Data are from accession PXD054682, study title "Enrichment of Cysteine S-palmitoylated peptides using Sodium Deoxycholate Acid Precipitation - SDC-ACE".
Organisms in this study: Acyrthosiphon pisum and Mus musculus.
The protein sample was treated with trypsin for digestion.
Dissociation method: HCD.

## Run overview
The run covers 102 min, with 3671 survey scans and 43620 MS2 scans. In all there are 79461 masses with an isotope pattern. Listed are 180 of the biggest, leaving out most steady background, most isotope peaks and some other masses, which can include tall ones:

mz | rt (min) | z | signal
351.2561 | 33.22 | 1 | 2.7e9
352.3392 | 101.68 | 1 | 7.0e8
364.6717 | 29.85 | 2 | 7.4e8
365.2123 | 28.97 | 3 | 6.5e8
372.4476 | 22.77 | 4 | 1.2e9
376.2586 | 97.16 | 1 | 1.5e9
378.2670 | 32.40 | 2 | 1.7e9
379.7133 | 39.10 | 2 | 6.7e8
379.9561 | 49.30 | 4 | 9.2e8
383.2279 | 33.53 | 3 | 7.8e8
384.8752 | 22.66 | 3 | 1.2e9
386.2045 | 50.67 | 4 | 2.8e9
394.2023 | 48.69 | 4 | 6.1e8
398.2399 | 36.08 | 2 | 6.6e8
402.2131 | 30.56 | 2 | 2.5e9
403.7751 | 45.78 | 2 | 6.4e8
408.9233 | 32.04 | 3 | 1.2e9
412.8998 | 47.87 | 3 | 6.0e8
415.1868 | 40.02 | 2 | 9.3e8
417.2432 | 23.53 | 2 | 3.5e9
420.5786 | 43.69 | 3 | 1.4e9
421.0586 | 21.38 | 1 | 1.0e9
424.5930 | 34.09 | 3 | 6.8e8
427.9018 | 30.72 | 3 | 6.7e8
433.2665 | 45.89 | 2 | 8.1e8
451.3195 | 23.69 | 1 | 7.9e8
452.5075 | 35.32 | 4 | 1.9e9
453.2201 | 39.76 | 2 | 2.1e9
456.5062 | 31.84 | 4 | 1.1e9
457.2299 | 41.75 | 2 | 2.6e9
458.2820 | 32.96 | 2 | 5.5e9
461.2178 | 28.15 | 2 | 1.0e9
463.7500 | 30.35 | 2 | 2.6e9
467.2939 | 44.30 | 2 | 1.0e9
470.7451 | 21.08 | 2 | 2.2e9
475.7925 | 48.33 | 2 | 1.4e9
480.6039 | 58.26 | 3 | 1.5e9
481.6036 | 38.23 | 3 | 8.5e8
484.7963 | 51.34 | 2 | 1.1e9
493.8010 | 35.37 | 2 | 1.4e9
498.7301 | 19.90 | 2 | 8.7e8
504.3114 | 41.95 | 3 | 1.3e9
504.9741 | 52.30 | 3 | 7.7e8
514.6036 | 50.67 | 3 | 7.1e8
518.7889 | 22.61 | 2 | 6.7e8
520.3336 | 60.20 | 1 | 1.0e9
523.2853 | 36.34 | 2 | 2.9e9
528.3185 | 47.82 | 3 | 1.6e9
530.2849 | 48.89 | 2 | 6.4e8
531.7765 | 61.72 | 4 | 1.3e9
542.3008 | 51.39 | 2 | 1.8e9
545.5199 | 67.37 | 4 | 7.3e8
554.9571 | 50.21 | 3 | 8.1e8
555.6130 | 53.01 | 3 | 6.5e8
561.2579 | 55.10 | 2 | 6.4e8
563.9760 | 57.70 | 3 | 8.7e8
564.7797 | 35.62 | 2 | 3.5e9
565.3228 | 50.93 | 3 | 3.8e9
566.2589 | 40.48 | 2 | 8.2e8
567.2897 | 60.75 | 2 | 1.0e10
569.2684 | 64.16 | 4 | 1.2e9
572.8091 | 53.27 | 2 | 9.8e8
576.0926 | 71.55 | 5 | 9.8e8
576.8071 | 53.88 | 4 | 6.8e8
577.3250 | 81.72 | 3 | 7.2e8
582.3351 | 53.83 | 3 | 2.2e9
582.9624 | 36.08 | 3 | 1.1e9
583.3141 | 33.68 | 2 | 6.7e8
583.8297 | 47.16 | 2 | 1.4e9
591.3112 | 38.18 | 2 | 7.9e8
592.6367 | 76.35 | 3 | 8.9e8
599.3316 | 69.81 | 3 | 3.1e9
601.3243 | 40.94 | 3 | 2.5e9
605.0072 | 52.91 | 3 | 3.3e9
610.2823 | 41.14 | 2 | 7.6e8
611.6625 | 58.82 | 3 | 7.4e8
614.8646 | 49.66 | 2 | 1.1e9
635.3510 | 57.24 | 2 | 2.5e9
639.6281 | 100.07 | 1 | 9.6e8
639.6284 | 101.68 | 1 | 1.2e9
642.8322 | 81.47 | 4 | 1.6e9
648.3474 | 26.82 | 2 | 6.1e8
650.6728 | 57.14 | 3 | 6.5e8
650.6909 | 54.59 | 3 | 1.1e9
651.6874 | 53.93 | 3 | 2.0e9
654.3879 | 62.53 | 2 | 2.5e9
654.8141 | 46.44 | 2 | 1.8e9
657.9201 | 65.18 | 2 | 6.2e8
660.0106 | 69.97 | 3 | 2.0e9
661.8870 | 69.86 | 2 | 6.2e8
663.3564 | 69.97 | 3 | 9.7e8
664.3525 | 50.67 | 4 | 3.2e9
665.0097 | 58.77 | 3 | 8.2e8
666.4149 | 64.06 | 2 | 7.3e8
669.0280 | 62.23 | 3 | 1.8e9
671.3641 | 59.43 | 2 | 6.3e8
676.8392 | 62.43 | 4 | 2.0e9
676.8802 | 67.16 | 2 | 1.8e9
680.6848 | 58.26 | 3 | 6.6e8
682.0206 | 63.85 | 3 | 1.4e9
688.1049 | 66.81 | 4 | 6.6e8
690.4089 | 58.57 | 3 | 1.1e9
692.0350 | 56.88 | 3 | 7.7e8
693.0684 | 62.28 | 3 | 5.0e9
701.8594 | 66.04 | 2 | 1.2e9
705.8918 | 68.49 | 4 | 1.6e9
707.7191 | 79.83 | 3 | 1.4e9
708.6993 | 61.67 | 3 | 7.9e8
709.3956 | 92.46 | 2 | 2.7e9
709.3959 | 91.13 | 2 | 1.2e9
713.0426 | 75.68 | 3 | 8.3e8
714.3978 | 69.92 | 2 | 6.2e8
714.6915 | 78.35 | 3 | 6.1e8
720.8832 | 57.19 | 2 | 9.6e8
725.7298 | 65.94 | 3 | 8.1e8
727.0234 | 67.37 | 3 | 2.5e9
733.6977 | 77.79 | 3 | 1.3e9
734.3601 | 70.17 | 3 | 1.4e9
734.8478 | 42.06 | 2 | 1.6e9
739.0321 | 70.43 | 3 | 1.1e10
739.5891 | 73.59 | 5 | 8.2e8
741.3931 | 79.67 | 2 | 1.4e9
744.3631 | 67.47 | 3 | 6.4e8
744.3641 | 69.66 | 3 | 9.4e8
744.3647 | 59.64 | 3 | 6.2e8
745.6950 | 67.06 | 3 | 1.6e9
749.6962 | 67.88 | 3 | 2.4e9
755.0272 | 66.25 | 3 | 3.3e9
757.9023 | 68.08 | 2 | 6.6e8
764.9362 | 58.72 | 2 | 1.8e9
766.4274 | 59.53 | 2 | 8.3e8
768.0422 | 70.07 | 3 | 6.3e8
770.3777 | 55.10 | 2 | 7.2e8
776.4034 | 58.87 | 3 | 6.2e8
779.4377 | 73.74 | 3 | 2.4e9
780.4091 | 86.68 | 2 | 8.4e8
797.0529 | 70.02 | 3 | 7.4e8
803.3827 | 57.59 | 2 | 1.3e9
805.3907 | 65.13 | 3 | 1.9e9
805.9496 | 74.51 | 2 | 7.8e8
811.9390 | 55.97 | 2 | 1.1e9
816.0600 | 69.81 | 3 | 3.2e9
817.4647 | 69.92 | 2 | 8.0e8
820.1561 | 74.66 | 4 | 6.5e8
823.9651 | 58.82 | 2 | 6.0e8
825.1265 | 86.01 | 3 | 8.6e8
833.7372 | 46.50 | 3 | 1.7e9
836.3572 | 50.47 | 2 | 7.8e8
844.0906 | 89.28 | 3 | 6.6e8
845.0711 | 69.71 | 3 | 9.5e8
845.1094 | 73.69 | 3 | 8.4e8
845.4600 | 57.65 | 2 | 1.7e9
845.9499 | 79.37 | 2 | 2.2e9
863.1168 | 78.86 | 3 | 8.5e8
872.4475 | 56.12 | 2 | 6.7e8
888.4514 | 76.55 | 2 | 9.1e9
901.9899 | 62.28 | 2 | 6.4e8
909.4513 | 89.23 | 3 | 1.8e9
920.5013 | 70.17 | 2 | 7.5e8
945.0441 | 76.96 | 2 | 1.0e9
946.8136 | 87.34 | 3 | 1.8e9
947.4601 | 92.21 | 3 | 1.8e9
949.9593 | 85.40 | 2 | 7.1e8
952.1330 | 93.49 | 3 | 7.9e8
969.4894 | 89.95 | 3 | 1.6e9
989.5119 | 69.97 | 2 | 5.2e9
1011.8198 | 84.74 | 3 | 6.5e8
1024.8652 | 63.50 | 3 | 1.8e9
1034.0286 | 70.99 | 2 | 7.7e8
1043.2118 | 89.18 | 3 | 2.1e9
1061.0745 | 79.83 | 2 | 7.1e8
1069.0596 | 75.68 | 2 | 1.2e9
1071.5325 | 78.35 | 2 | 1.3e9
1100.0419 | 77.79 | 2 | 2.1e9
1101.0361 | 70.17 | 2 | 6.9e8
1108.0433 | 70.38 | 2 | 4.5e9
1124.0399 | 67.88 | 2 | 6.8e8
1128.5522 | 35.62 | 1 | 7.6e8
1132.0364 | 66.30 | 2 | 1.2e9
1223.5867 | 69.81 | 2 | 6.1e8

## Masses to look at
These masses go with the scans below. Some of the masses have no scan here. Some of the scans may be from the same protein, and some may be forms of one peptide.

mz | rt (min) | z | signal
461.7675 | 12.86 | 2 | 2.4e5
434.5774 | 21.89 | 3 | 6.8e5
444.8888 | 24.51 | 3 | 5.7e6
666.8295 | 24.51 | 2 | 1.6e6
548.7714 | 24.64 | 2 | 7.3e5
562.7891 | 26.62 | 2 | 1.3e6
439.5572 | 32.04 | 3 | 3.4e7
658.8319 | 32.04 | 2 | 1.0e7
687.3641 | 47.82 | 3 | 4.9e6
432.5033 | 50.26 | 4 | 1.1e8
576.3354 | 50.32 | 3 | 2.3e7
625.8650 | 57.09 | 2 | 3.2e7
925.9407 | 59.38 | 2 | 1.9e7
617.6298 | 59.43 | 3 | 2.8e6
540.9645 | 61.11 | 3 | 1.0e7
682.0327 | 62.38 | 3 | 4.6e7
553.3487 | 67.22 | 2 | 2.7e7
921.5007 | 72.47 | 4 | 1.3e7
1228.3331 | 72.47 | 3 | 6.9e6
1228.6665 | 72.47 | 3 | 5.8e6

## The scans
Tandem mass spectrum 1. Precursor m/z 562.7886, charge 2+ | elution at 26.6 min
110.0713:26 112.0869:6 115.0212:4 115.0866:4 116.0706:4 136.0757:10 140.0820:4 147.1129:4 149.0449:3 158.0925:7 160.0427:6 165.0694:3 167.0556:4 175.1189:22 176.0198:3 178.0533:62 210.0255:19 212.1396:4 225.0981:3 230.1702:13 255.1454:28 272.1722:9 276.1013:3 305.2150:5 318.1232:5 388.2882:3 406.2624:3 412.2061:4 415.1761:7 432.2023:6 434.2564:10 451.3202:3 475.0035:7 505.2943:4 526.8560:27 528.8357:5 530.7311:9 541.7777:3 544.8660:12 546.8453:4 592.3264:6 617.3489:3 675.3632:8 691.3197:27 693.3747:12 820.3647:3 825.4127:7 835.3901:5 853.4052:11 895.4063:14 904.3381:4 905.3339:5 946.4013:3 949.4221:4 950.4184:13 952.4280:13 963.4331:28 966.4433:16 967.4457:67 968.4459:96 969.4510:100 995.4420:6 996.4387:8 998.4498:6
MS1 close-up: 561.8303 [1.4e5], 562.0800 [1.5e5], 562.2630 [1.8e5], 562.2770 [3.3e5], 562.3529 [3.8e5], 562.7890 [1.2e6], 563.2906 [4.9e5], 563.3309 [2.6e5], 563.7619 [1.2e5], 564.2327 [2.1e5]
Identified fragments: 112.0869 Imm-R-NH3 | 158.0925 y1-NH3+ | 175.1189 y1+ | 255.1454 y2-NH3+ | 272.1722 y2+ | 305.2150 cleaved tag | 406.2624 a1+ | 415.1761 y3-NH3+ | 432.2023 y3+ | 434.2564 b1+ | 505.2943 b2+ | 592.3264 b3+ | 675.3632 b4-H2O+ | 691.3197 y6+ | 693.3747 b4+ | 825.4127 a5+ | 835.3901 b5-H2O+ | 853.4052 b5+
Proposed peptides:
* (tmtpro)-EASTC(cam)PR (99%)
Source protein: Replication factor C subunit 1 (Rfc1, P35601)

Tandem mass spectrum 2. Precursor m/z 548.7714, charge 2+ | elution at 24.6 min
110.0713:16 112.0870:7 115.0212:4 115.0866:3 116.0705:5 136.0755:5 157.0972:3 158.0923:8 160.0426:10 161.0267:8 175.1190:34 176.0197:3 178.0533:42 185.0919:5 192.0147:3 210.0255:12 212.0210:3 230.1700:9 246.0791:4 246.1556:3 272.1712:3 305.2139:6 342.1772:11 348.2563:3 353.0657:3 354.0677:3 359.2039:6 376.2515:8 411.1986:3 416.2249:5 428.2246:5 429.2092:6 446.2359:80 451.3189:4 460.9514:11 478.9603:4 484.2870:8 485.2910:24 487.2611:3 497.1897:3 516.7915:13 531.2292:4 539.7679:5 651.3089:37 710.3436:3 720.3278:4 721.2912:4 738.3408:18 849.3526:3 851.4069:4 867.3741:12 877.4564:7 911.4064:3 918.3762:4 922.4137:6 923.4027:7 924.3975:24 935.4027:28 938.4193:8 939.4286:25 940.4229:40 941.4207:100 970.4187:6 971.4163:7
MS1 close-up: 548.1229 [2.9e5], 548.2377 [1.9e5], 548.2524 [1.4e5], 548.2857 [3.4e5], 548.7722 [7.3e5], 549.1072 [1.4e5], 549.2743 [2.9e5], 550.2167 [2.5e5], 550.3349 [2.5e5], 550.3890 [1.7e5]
Identified fragments: 112.0870 Imm-R-NH3 | 158.0923 y1-NH3+ | 175.1190 y1+ | 305.2139 cleaved tag | 342.1772 y3-NH3+ | 348.2563 a1+ | 359.2039 y3+ | 376.2515 b1+ | 428.2246 y4-H2O+ | 429.2092 y4-NH3+ | 446.2359 y4+ | 539.7679 precursor-H2O++ | 651.3089 b3+ | 710.3436 a4+ | 720.3278 b4-H2O+ | 721.2912 y6+ | 738.3408 b4+
Proposed peptides:
* (tmtpro)-AC(cam)DSPSR (95%)
Source protein: TBC1 domain family member 1 (Tbc1d1, Q60949)

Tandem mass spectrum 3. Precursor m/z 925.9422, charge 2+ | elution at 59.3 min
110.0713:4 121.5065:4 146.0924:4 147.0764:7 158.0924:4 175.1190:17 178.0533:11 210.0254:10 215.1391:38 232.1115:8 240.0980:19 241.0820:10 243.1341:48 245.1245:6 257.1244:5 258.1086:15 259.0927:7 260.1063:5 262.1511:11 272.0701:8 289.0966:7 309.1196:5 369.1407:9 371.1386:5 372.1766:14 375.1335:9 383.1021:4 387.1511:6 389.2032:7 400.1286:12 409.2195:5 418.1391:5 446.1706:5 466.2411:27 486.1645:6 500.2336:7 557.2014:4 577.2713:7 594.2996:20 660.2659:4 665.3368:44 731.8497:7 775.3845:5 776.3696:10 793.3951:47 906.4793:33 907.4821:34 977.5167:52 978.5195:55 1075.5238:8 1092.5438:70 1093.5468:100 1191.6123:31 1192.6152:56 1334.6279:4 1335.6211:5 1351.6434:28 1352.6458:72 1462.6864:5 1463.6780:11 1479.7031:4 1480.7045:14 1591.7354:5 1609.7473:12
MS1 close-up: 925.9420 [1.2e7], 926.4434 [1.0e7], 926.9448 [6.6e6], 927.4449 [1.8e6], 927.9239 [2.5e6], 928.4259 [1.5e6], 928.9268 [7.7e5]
Identified fragments: 158.0924 y1-NH3+ | 175.1190 y1+ | 215.1391 a2+ | 232.1115 int(C(cam)V-CO) | 240.0980 int(EQ-H2O) | 241.0820 int(EE-H2O) | 243.1341 b2+ | 245.1245 y2-NH3+ | 257.1244 int(AQG) | 258.1086 int(EQ) | 259.0927 int(EE) | 260.1063 int(C(cam)V) | 262.1511 y2+ | 289.0966 int(QC(cam)) | 369.1407 int(EEQ-H2O) | 372.1766 b3+ | 375.1335 int(C(cam)VD) | 387.1511 int(EEQ) | 400.1286 int(EQC(cam)-H2O) | 409.2195 y3+ | 418.1391 int(EQC(cam)) | 446.1706 int(C(cam)VDA) | 466.2411 y4+ | 500.2336 b4+ | 577.2713 y5-NH3+ | 594.2996 y5+ | 660.2659 b5+ | 665.3368 y6+ | 775.3845 y7-H2O+ | 776.3696 y7-NH3+ | 793.3951 y7+ | 906.4793 y8+ | 907.4821 y8+ 13C | 977.5167 y9+ | 978.5195 y9+ 13C | 1075.5238 y10-NH3+ | 1092.5438 y10+ | 1191.6123 y11+ | 1334.6279 y12-NH3+ | 1335.6211 y12-NH3+ 13C | 1351.6434 y12+ | 1462.6864 y13-NH3+ | 1479.7031 y13+
Proposed peptides:
* LEEQC(cam)VDALQAQGFSR (99%)
Source protein: 5-oxoprolinase (Oplah, Q8K010)

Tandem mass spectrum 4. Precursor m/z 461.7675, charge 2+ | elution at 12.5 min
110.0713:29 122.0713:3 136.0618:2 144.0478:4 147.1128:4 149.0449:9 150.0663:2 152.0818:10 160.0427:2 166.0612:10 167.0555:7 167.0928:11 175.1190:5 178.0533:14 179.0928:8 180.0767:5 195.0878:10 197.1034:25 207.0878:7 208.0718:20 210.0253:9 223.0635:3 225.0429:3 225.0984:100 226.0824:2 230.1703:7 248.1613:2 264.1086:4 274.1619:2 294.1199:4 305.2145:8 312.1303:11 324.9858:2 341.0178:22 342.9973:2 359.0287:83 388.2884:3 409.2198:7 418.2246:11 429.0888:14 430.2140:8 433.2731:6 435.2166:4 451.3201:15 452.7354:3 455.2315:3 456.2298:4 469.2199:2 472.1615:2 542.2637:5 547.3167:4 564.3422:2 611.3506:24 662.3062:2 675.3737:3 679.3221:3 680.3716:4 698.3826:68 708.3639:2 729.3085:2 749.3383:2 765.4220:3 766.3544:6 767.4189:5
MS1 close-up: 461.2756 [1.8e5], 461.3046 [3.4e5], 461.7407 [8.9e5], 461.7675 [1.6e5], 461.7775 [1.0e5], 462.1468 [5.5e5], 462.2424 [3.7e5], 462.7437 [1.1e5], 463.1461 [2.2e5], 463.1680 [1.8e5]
Identified fragments: no assignments
Proposed peptides: unknown

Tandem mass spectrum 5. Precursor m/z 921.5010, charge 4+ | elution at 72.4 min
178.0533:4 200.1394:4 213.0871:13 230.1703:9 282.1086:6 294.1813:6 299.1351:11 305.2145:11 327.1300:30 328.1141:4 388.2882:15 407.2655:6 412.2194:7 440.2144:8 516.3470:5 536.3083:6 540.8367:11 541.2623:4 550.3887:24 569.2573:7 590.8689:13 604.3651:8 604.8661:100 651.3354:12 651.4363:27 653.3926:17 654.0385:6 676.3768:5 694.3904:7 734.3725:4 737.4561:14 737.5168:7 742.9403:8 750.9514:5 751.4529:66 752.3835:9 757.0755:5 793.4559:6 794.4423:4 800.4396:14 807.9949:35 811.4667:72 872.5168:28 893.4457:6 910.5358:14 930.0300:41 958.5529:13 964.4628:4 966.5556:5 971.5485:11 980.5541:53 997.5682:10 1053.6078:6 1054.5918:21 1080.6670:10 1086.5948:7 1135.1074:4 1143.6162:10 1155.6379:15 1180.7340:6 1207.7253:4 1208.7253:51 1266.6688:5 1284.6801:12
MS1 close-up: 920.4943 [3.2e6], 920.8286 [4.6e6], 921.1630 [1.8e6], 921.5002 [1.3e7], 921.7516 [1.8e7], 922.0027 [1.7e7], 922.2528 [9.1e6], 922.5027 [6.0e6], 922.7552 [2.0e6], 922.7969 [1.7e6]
Identified fragments: 213.0871 int(PD) | 294.1813 int(PPV) | 305.2145 cleaved tag | 327.1300 int(PDN) | 407.2655 int(PPVL) | 440.2144 int(PDNI) | 536.3083 int(PPVLE) | 540.8367 b4++ | 550.3887 y2+ | 569.2573 int(PDNIE) | 604.8661 b5++ | 651.3354 int(PPVLED) | 651.4363 y3+ | 653.3926 b6++ | 676.3768 int(C(cam)TK(tmtpro)-H2O) | 694.3904 int(C(cam)TK(tmtpro)) | 737.5168 b1+ | 742.9403 b8-NH3++ | 751.4529 b8++ | 793.4559 y4-H2O+ | 794.4423 y4-NH3+ | 807.9949 b9++ | 811.4667 y4+ | 872.5168 b10++ | 910.5358 y5+ | 930.0300 b11++ | 971.5485 b12-H2O++ | 980.5541 b12++ | 997.5682 y6+ | 1054.5918 y7+ | 1080.6670 b4+ | 1086.5948 b14++ | 1135.1074 b15-NH3++ | 1143.6162 b15++ | 1155.6379 y8+ | 1180.7340 a5+ | 1208.7253 b5+ | 1266.6688 y9-H2O+ | 1284.6801 y9+
Proposed peptides:
* (tmtpro)-K(tmtpro)TQNQPPVLEDTPDNIETGSVC(cam)TK(tmtpro)V (99%)
Source protein: Solute carrier family 23 member 1 (Slc23a1, Q9Z2J0)

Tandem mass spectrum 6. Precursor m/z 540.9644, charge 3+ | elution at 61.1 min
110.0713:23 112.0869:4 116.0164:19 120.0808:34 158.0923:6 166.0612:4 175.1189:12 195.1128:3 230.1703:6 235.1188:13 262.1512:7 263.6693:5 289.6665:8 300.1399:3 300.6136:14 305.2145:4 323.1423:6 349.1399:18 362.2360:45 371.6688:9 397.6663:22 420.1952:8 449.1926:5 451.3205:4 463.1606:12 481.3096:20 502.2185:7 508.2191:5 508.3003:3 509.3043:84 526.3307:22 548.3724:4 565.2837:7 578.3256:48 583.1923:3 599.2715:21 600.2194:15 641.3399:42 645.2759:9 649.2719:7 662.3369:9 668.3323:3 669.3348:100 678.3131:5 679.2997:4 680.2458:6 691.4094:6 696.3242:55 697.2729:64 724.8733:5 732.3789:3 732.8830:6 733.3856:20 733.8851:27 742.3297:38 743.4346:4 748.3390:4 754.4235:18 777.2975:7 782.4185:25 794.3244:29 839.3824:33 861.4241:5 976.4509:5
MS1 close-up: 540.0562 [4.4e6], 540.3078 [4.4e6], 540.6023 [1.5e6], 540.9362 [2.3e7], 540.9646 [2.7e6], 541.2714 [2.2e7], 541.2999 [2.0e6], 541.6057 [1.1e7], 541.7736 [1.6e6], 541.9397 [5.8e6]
Identified fragments: 112.0869 Imm-R-NH3 | 158.0923 y1-NH3+ | 175.1189 y1+ | 305.2145 cleaved tag | 449.1926 y4+ | 649.2719 y6+ | 743.4346 b4-NH3+ | 748.3390 y7+ | 861.4241 y8+ | 976.4509 y9+
Proposed peptides:
* (tmtpro)-ALRDLVAEC(cam)GGR (90%)
Source protein: GTPase IMAP family member 1 (Gimap1, P70224)

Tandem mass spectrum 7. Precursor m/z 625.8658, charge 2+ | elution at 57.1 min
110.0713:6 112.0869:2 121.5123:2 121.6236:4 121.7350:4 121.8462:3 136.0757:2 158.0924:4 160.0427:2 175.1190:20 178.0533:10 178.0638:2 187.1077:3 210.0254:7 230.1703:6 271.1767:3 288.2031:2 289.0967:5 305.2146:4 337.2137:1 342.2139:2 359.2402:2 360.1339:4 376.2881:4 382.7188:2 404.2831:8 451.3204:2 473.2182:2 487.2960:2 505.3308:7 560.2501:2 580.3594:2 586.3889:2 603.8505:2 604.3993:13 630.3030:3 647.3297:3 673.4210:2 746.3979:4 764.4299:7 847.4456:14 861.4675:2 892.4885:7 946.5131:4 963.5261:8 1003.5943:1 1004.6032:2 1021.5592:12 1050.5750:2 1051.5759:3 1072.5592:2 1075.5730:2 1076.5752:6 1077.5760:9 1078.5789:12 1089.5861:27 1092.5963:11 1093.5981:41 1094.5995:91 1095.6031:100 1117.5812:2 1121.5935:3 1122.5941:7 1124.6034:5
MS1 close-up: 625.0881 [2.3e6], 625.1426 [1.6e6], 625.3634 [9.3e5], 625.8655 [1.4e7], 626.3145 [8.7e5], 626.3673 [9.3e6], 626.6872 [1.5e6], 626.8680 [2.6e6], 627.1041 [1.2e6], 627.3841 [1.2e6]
Identified fragments: 112.0869 Imm-R-NH3 | 158.0924 y1-NH3+ | 175.1190 y1+ | 271.1767 y2-NH3+ | 288.2031 y2+ | 305.2146 cleaved tag | 342.2139 y3-NH3+ | 359.2402 y3+ | 360.1339 int(C(cam)QA) | 376.2881 a1+ | 404.2831 b1+ | 473.2182 int(C(cam)QAL) | 487.2960 y4+ | 505.3308 b2+ | 586.3889 b3-H2O+ | 604.3993 b3+ | 630.3030 y5-NH3+ | 647.3297 y5+ | 746.3979 y6+ | 764.4299 b4+ | 847.4456 y7+ | 892.4885 b5+ | 963.5261 b6+
Proposed peptides:
* (tmtpro)-VTVC(cam)QALR (99%)
Source protein: RRP12-like protein (Rrp12, Q6P5B0)

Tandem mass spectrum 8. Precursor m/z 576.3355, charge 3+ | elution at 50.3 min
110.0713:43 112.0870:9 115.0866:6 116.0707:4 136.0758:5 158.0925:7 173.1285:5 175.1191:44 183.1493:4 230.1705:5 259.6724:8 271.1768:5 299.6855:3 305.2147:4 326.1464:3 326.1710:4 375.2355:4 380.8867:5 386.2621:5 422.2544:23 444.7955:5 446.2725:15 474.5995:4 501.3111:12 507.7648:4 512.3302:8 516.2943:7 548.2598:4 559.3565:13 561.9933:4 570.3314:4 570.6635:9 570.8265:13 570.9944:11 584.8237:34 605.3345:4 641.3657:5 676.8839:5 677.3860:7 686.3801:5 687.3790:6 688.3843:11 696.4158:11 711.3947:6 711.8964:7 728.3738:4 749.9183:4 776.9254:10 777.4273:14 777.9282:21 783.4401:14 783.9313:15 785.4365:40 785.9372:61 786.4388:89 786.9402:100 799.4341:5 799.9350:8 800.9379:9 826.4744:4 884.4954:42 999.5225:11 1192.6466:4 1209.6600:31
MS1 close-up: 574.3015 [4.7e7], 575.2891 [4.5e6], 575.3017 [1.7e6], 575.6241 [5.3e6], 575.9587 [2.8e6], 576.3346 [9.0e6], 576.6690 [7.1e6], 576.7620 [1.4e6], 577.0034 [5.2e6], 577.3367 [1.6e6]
Identified fragments: 110.0713 Imm-H | 112.0870 Imm-R-NH3 | 158.0925 y1-NH3+ | 175.1191 y1+ | 259.6724 b2++ | 271.1768 y2-NH3+ | 299.6855 b3-NH3++ | 305.2147 cleaved tag | 326.1464 int(TSH) | 326.1710 int(PLD) | 375.2355 y3+ | 422.2544 b5++ | 446.2725 y4+ | 501.3111 b2-NH3+ | 516.2943 b7++ | 559.3565 y5+ | 570.3314 precursor-H2O+++ | 570.6635 precursor-NH3+++ | 570.9944 precursor-NH3+++ 13C | 584.8237 b8++ | 605.3345 y11++ | 641.3657 b9++ | 676.8839 b10++ | 677.3860 b10++ 13C | 696.4158 y6+ | 711.3947 b11-H2O++ | 711.8964 b11-H2O++ 13C | 783.4401 y7+ | 826.4744 b5-NH3+ | 884.4954 y8+ | 999.5225 y9+ | 1209.6600 y11+
Proposed peptides:
* (tmtpro)-GRPLDTSHIASIR (99%)
Source protein: 5-oxoprolinase (Oplah, Q8K010)

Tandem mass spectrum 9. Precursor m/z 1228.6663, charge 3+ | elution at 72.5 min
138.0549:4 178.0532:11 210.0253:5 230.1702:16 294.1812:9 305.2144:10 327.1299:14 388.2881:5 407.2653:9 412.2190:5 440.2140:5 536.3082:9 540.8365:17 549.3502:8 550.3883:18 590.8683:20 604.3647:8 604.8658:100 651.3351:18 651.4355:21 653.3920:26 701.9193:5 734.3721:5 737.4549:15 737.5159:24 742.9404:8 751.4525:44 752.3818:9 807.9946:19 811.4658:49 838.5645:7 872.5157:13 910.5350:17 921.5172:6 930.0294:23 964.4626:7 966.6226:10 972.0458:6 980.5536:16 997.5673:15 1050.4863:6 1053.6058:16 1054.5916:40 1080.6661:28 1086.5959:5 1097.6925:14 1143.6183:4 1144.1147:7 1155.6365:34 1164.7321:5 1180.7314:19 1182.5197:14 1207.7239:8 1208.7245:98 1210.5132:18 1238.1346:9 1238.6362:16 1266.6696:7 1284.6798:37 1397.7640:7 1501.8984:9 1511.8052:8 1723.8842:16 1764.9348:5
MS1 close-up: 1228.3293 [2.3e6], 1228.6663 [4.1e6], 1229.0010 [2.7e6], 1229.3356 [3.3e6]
Identified fragments: 294.1812 int(PPV) | 305.2144 cleaved tag | 327.1299 int(PDN) | 407.2653 int(PPVL) | 440.2140 int(PDNI) | 536.3082 int(PPVLE) | 540.8365 b4++ | 550.3883 y2+ | 604.8658 b5++ | 651.3351 int(PPVLED) | 651.4355 y3+ | 653.3920 b6++ | 701.9193 b7++ | 737.5159 b1+ | 742.9404 b8-NH3++ | 751.4525 b8++ | 807.9946 b9++ | 811.4658 y4+ | 838.5645 b2+ | 872.5157 b10++ | 910.5350 y5+ | 921.5172 b11-NH3++ | 930.0294 b11++ | 966.6226 b3+ | 972.0458 b12-NH3++ | 980.5536 b12++ | 997.5673 y6+ | 1054.5916 y7+ | 1080.6661 b4+ | 1086.5959 b14++ | 1143.6183 b15++ | 1144.1147 b15++ 13C | 1155.6365 y8+ | 1180.7314 a5+ | 1208.7245 b5+ | 1238.1346 y20++ | 1238.6362 y20++ 13C | 1266.6696 y9-H2O+ | 1284.6798 y9+ | 1397.7640 y10+ | 1501.8984 b8+ | 1511.8052 y11+ | 1723.8842 y13+
Proposed peptides:
* (tmtpro)-K(tmtpro)TQNQPPVLEDTPDNIETGSVC(cam)TK(tmtpro)V via the M+1 peak (99%)
Source protein: Solute carrier family 23 member 1 (Slc23a1, Q9Z2J0)

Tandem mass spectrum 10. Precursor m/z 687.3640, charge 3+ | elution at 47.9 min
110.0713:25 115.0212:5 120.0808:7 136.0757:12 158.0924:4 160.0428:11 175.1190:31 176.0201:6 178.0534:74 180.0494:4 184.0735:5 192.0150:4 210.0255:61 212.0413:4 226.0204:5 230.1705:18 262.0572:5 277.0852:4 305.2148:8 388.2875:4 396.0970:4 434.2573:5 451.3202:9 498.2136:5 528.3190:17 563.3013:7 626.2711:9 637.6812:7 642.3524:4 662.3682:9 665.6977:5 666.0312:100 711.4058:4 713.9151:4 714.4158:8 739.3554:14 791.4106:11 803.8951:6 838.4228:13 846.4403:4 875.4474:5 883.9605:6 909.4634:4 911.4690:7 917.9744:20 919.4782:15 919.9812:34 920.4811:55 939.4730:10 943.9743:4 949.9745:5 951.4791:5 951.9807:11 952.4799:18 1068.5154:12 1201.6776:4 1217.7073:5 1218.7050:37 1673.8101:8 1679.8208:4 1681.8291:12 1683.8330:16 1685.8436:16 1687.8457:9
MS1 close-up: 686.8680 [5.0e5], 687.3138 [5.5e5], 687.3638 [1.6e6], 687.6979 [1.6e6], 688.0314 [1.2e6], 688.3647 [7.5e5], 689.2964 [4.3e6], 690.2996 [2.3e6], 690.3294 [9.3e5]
Identified fragments: 158.0924 y1-NH3+ | 175.1190 y1+ | 305.2148 cleaved tag | 434.2573 b1+ | 563.3013 b2+ | 662.3682 b3+ | 666.0312 precursor-CH4SO+++ | 791.4106 b4+ | 919.4782 b5+
Proposed peptides:
* (tmtpro)-EEVEQM(ox)K(tmtpro)NC(cam)LR (90%)
Source protein: Hsp70-binding protein 1 (Hspbp1, Q99P31)

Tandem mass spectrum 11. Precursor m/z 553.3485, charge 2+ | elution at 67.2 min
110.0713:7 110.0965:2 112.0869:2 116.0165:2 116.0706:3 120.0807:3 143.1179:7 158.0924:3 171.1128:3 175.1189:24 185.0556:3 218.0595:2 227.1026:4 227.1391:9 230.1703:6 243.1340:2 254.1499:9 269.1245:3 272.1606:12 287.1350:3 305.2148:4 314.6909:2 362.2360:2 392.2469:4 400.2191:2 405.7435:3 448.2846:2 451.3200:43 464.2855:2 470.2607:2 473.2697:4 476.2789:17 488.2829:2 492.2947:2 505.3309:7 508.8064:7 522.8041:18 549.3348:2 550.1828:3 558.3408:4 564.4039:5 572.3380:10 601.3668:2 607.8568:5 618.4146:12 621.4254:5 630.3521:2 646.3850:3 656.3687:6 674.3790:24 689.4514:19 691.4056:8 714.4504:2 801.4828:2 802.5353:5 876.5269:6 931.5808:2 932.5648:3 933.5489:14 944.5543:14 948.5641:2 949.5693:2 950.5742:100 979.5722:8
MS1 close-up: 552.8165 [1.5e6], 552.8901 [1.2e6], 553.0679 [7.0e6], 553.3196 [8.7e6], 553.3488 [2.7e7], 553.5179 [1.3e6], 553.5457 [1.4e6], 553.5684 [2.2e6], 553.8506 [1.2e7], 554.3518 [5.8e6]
Identified fragments: 112.0869 Imm-R-NH3 | 158.0924 y1-NH3+ | 175.1189 y1+ | 287.1350 y2-NH3+ | 305.2148 cleaved tag | 392.2469 b1+ | 400.2191 y3-NH3+ | 488.2829 y4+ | 505.3309 b2+ | 601.3668 y5+ | 618.4146 b3+ | 689.4514 b4+ | 714.4504 y6+ | 802.5353 b5+ | 931.5808 b6+
Proposed peptides:
* (tmtpro)-SILALER (85%)
* (tmtpro)-SLLALER (15%)
I/L variants: identical fragment masses.
Source protein: Solute carrier family 23 member 1 (Slc23a1, Q9Z2J0)

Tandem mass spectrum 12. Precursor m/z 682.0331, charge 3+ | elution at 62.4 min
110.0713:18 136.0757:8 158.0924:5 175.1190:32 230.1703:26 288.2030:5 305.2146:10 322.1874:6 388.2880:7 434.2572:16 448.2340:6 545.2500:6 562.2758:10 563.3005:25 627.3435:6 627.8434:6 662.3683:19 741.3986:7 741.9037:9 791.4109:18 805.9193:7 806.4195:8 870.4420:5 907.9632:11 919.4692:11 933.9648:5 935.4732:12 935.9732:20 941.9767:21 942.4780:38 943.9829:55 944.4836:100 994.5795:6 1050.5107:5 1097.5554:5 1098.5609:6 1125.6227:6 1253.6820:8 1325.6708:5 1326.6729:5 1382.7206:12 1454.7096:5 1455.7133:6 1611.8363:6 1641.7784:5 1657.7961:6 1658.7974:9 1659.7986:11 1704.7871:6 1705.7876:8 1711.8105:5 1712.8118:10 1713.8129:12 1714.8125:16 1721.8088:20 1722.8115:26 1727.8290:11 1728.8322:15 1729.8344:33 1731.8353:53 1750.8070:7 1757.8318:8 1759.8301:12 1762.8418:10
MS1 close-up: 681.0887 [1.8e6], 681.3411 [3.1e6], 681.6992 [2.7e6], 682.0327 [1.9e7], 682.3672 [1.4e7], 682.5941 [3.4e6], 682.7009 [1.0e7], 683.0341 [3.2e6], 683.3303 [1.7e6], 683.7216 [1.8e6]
Against scan 10, this peptide measures about 15.99 Da lighter. Shared peaks include that scan's b1+, b2+, b3+, b4+, b5+ and y1+.
Identified fragments: 158.0924 y1-NH3+ | 175.1190 y1+ | 288.2030 y2+ | 305.2146 cleaved tag | 434.2572 b1+ | 448.2340 y3+ | 545.2500 y4-NH3+ | 562.2758 y4+ | 563.3005 b2+ | 627.3435 y7++ | 627.8434 y7++ 13C | 662.3683 b3+ | 741.3986 y9++ | 741.9037 b7++ | 791.4109 b4+ | 805.9193 y10++ | 806.4195 y10++ 13C | 919.4692 b5+ | 994.5795 y5+ | 1050.5107 b6+ | 1125.6227 y6+ | 1253.6820 y7+ | 1382.7206 y8+
Proposed peptides:
* (tmtpro)-EEVEQMK(tmtpro)NC(cam)LR (99%)
Source protein: Hsp70-binding protein 1 (Hspbp1, Q99P31)

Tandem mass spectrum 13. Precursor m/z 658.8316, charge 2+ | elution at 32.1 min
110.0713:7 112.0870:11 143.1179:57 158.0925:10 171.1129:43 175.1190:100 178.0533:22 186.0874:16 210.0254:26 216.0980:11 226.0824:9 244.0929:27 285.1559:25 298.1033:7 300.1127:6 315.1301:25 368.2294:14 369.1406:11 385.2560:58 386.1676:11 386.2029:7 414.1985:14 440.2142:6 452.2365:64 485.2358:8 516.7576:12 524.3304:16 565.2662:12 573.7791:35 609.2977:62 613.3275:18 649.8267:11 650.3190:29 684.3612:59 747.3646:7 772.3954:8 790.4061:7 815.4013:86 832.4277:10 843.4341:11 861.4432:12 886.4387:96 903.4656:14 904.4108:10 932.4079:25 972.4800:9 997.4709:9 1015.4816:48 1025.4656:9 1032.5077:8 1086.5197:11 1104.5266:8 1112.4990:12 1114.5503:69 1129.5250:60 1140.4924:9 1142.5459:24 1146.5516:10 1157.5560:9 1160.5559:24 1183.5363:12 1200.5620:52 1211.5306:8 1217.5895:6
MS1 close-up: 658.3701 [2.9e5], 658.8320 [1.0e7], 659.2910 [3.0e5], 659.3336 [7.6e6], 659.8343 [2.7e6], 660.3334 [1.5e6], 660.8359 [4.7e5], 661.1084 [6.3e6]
Identified fragments: 112.0870 Imm-R-NH3 | 143.1179 a2+ | 158.0925 y1-NH3+ | 171.1129 b2+ | 175.1190 y1+ | 186.0874 int(AN) | 216.0980 int(NE-CO) | 226.0824 int(NE-H2O) | 244.0929 int(NE) | 285.1559 b3+ | 315.1301 int(ANE) | 368.2294 y3-NH3+ | 385.2560 y3+ | 386.1676 int(ANEA) | 386.2029 a4+ | 414.1985 b4+ | 452.2365 y7++ | 485.2358 b5+ | 516.7576 y8++ | 524.3304 y4-NH3+ | 565.2662 y9-NH3++ | 573.7791 y9++ | 609.2977 y10++ | 649.8267 precursor-H2O++ | 650.3190 precursor-NH3++ | 684.3612 y5-NH3+ | 815.4013 y6-NH3+ | 832.4277 y6+ | 886.4387 y7-NH3+ | 903.4656 y7+ | 904.4108 a8+ | 932.4079 b8+ | 1015.4816 y8-NH3+ | 1032.5077 y8+ | 1114.5503 a10+ | 1129.5250 y9-NH3+ | 1142.5459 b10+ | 1146.5516 y9+ | 1200.5620 y10-NH3+ | 1217.5895 y10+
Proposed peptides:
* VANEAMC(cam)RPIR (99%)
Source protein: 5-oxoprolinase (Oplah, Q8K010)

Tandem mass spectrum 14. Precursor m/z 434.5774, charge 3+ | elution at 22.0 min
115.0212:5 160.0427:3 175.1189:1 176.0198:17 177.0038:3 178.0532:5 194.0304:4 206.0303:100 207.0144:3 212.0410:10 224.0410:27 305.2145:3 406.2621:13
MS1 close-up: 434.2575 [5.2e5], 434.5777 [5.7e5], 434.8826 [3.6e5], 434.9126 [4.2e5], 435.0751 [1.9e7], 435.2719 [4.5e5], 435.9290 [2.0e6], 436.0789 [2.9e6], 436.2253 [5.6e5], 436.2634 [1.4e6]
Identified fragments: 175.1189 y1+ | 305.2145 cleaved tag
Proposed peptides:
* (tmtpro)-AGRHC(cam)GALR (60%)
* something else (40%)
Source protein: Large ribosomal subunit protein eL15 (Rpl15, Q9CZM2), if the peptide is right

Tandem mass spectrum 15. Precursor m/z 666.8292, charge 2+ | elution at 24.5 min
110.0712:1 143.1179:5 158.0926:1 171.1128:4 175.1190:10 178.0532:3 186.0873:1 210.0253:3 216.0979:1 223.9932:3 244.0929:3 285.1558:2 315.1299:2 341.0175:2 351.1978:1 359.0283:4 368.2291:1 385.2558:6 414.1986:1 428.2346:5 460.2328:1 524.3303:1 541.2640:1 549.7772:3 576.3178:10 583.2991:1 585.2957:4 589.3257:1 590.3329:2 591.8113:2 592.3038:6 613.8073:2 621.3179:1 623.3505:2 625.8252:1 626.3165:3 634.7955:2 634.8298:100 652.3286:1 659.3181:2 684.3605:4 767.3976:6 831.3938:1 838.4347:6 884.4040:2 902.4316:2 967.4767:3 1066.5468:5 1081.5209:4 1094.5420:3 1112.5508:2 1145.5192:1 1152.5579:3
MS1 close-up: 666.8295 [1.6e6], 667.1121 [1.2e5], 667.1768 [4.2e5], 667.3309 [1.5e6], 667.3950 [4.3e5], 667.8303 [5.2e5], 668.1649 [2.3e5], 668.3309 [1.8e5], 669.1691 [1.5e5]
Compared with scan 13, this peptide measures about 16.00 Da heavier. Shared peaks include scan 13's b2+, b3+, b4+, y1+ and y3+. Shifted by that mass, divided by the ion's charge: that scan's y7++ to 460.2328.
Identified fragments: 143.1179 a2+ | 158.0926 y1-NH3+ | 171.1128 b2+ | 175.1190 y1+ | 285.1558 b3+ | 351.1978 y5++ | 368.2291 y3-NH3+ | 385.2558 y3+ | 414.1986 b4+ | 428.2346 y7-CH4SO++ | 460.2328 y7++ | 524.3303 y4-NH3+ | 634.8298 precursor-CH4SO++ | 684.3605 y5-NH3+ | 831.3938 y6-NH3+ | 884.4040 b8-CH4SO+ | 902.4316 y7-NH3+ | 1094.5420 b10-CH4SO+ | 1145.5192 y9-NH3+
Proposed peptides:
* VANEAM(ox)C(cam)RPIR (99%)
Source protein: 5-oxoprolinase (Oplah, Q8K010)

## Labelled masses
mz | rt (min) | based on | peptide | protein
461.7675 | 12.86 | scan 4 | not assigned | -
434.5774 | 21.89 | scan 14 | (tmtpro)-AGRHC(cam)GALR (uncertain) | Rpl15, if the peptide is right
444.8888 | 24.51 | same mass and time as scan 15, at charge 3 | VANEAM(ox)C(cam)RPIR | Oplah
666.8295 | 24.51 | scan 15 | VANEAM(ox)C(cam)RPIR | Oplah
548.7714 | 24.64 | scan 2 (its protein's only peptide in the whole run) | (tmtpro)-AC(cam)DSPSR | Tbc1d1 (rests on one peptide)
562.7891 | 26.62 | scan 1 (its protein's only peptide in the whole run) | (tmtpro)-EASTC(cam)PR | Rfc1 (rests on one peptide)
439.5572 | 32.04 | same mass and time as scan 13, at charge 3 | VANEAMC(cam)RPIR | Oplah
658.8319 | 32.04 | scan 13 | VANEAMC(cam)RPIR | Oplah
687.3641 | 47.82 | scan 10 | (tmtpro)-EEVEQM(ox)K(tmtpro)NC(cam)LR | Hspbp1
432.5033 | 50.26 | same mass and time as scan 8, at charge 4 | (tmtpro)-GRPLDTSHIASIR | Oplah
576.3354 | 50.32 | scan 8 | (tmtpro)-GRPLDTSHIASIR | Oplah
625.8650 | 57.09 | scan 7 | (tmtpro)-VTVC(cam)QALR | Rrp12
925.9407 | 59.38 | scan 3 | LEEQC(cam)VDALQAQGFSR | Oplah
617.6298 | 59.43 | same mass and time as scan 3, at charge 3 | LEEQC(cam)VDALQAQGFSR | Oplah
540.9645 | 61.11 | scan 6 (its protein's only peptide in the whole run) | (tmtpro)-ALRDLVAEC(cam)GGR | Gimap1 (rests on one peptide)
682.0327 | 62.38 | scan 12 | (tmtpro)-EEVEQMK(tmtpro)NC(cam)LR | Hspbp1
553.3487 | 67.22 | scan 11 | (tmtpro)-SILALER | Slc23a1
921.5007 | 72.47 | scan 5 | (tmtpro)-K(tmtpro)TQNQPPVLEDTPDNIETGSVC(cam)TK(tmtpro)V | Slc23a1
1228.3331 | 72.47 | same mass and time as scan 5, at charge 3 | (tmtpro)-K(tmtpro)TQNQPPVLEDTPDNIETGSVC(cam)TK(tmtpro)V | Slc23a1
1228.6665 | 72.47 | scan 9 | (tmtpro)-K(tmtpro)TQNQPPVLEDTPDNIETGSVC(cam)TK(tmtpro)V via the M+1 peak | Slc23a1

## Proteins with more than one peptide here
- Scans 3, 8, 13 and 15: 3 peptides of 5-oxoprolinase (Oplah, Q8K010). These scans cover residues 66-78, 460-470 and 554-569 of its 1288 residues.
- Scans 5, 9 and 11: 2 peptides of Solute carrier family 23 member 1 (Slc23a1, Q9Z2J0). These scans cover residues 127-133 and 581-605 of its 605 residues.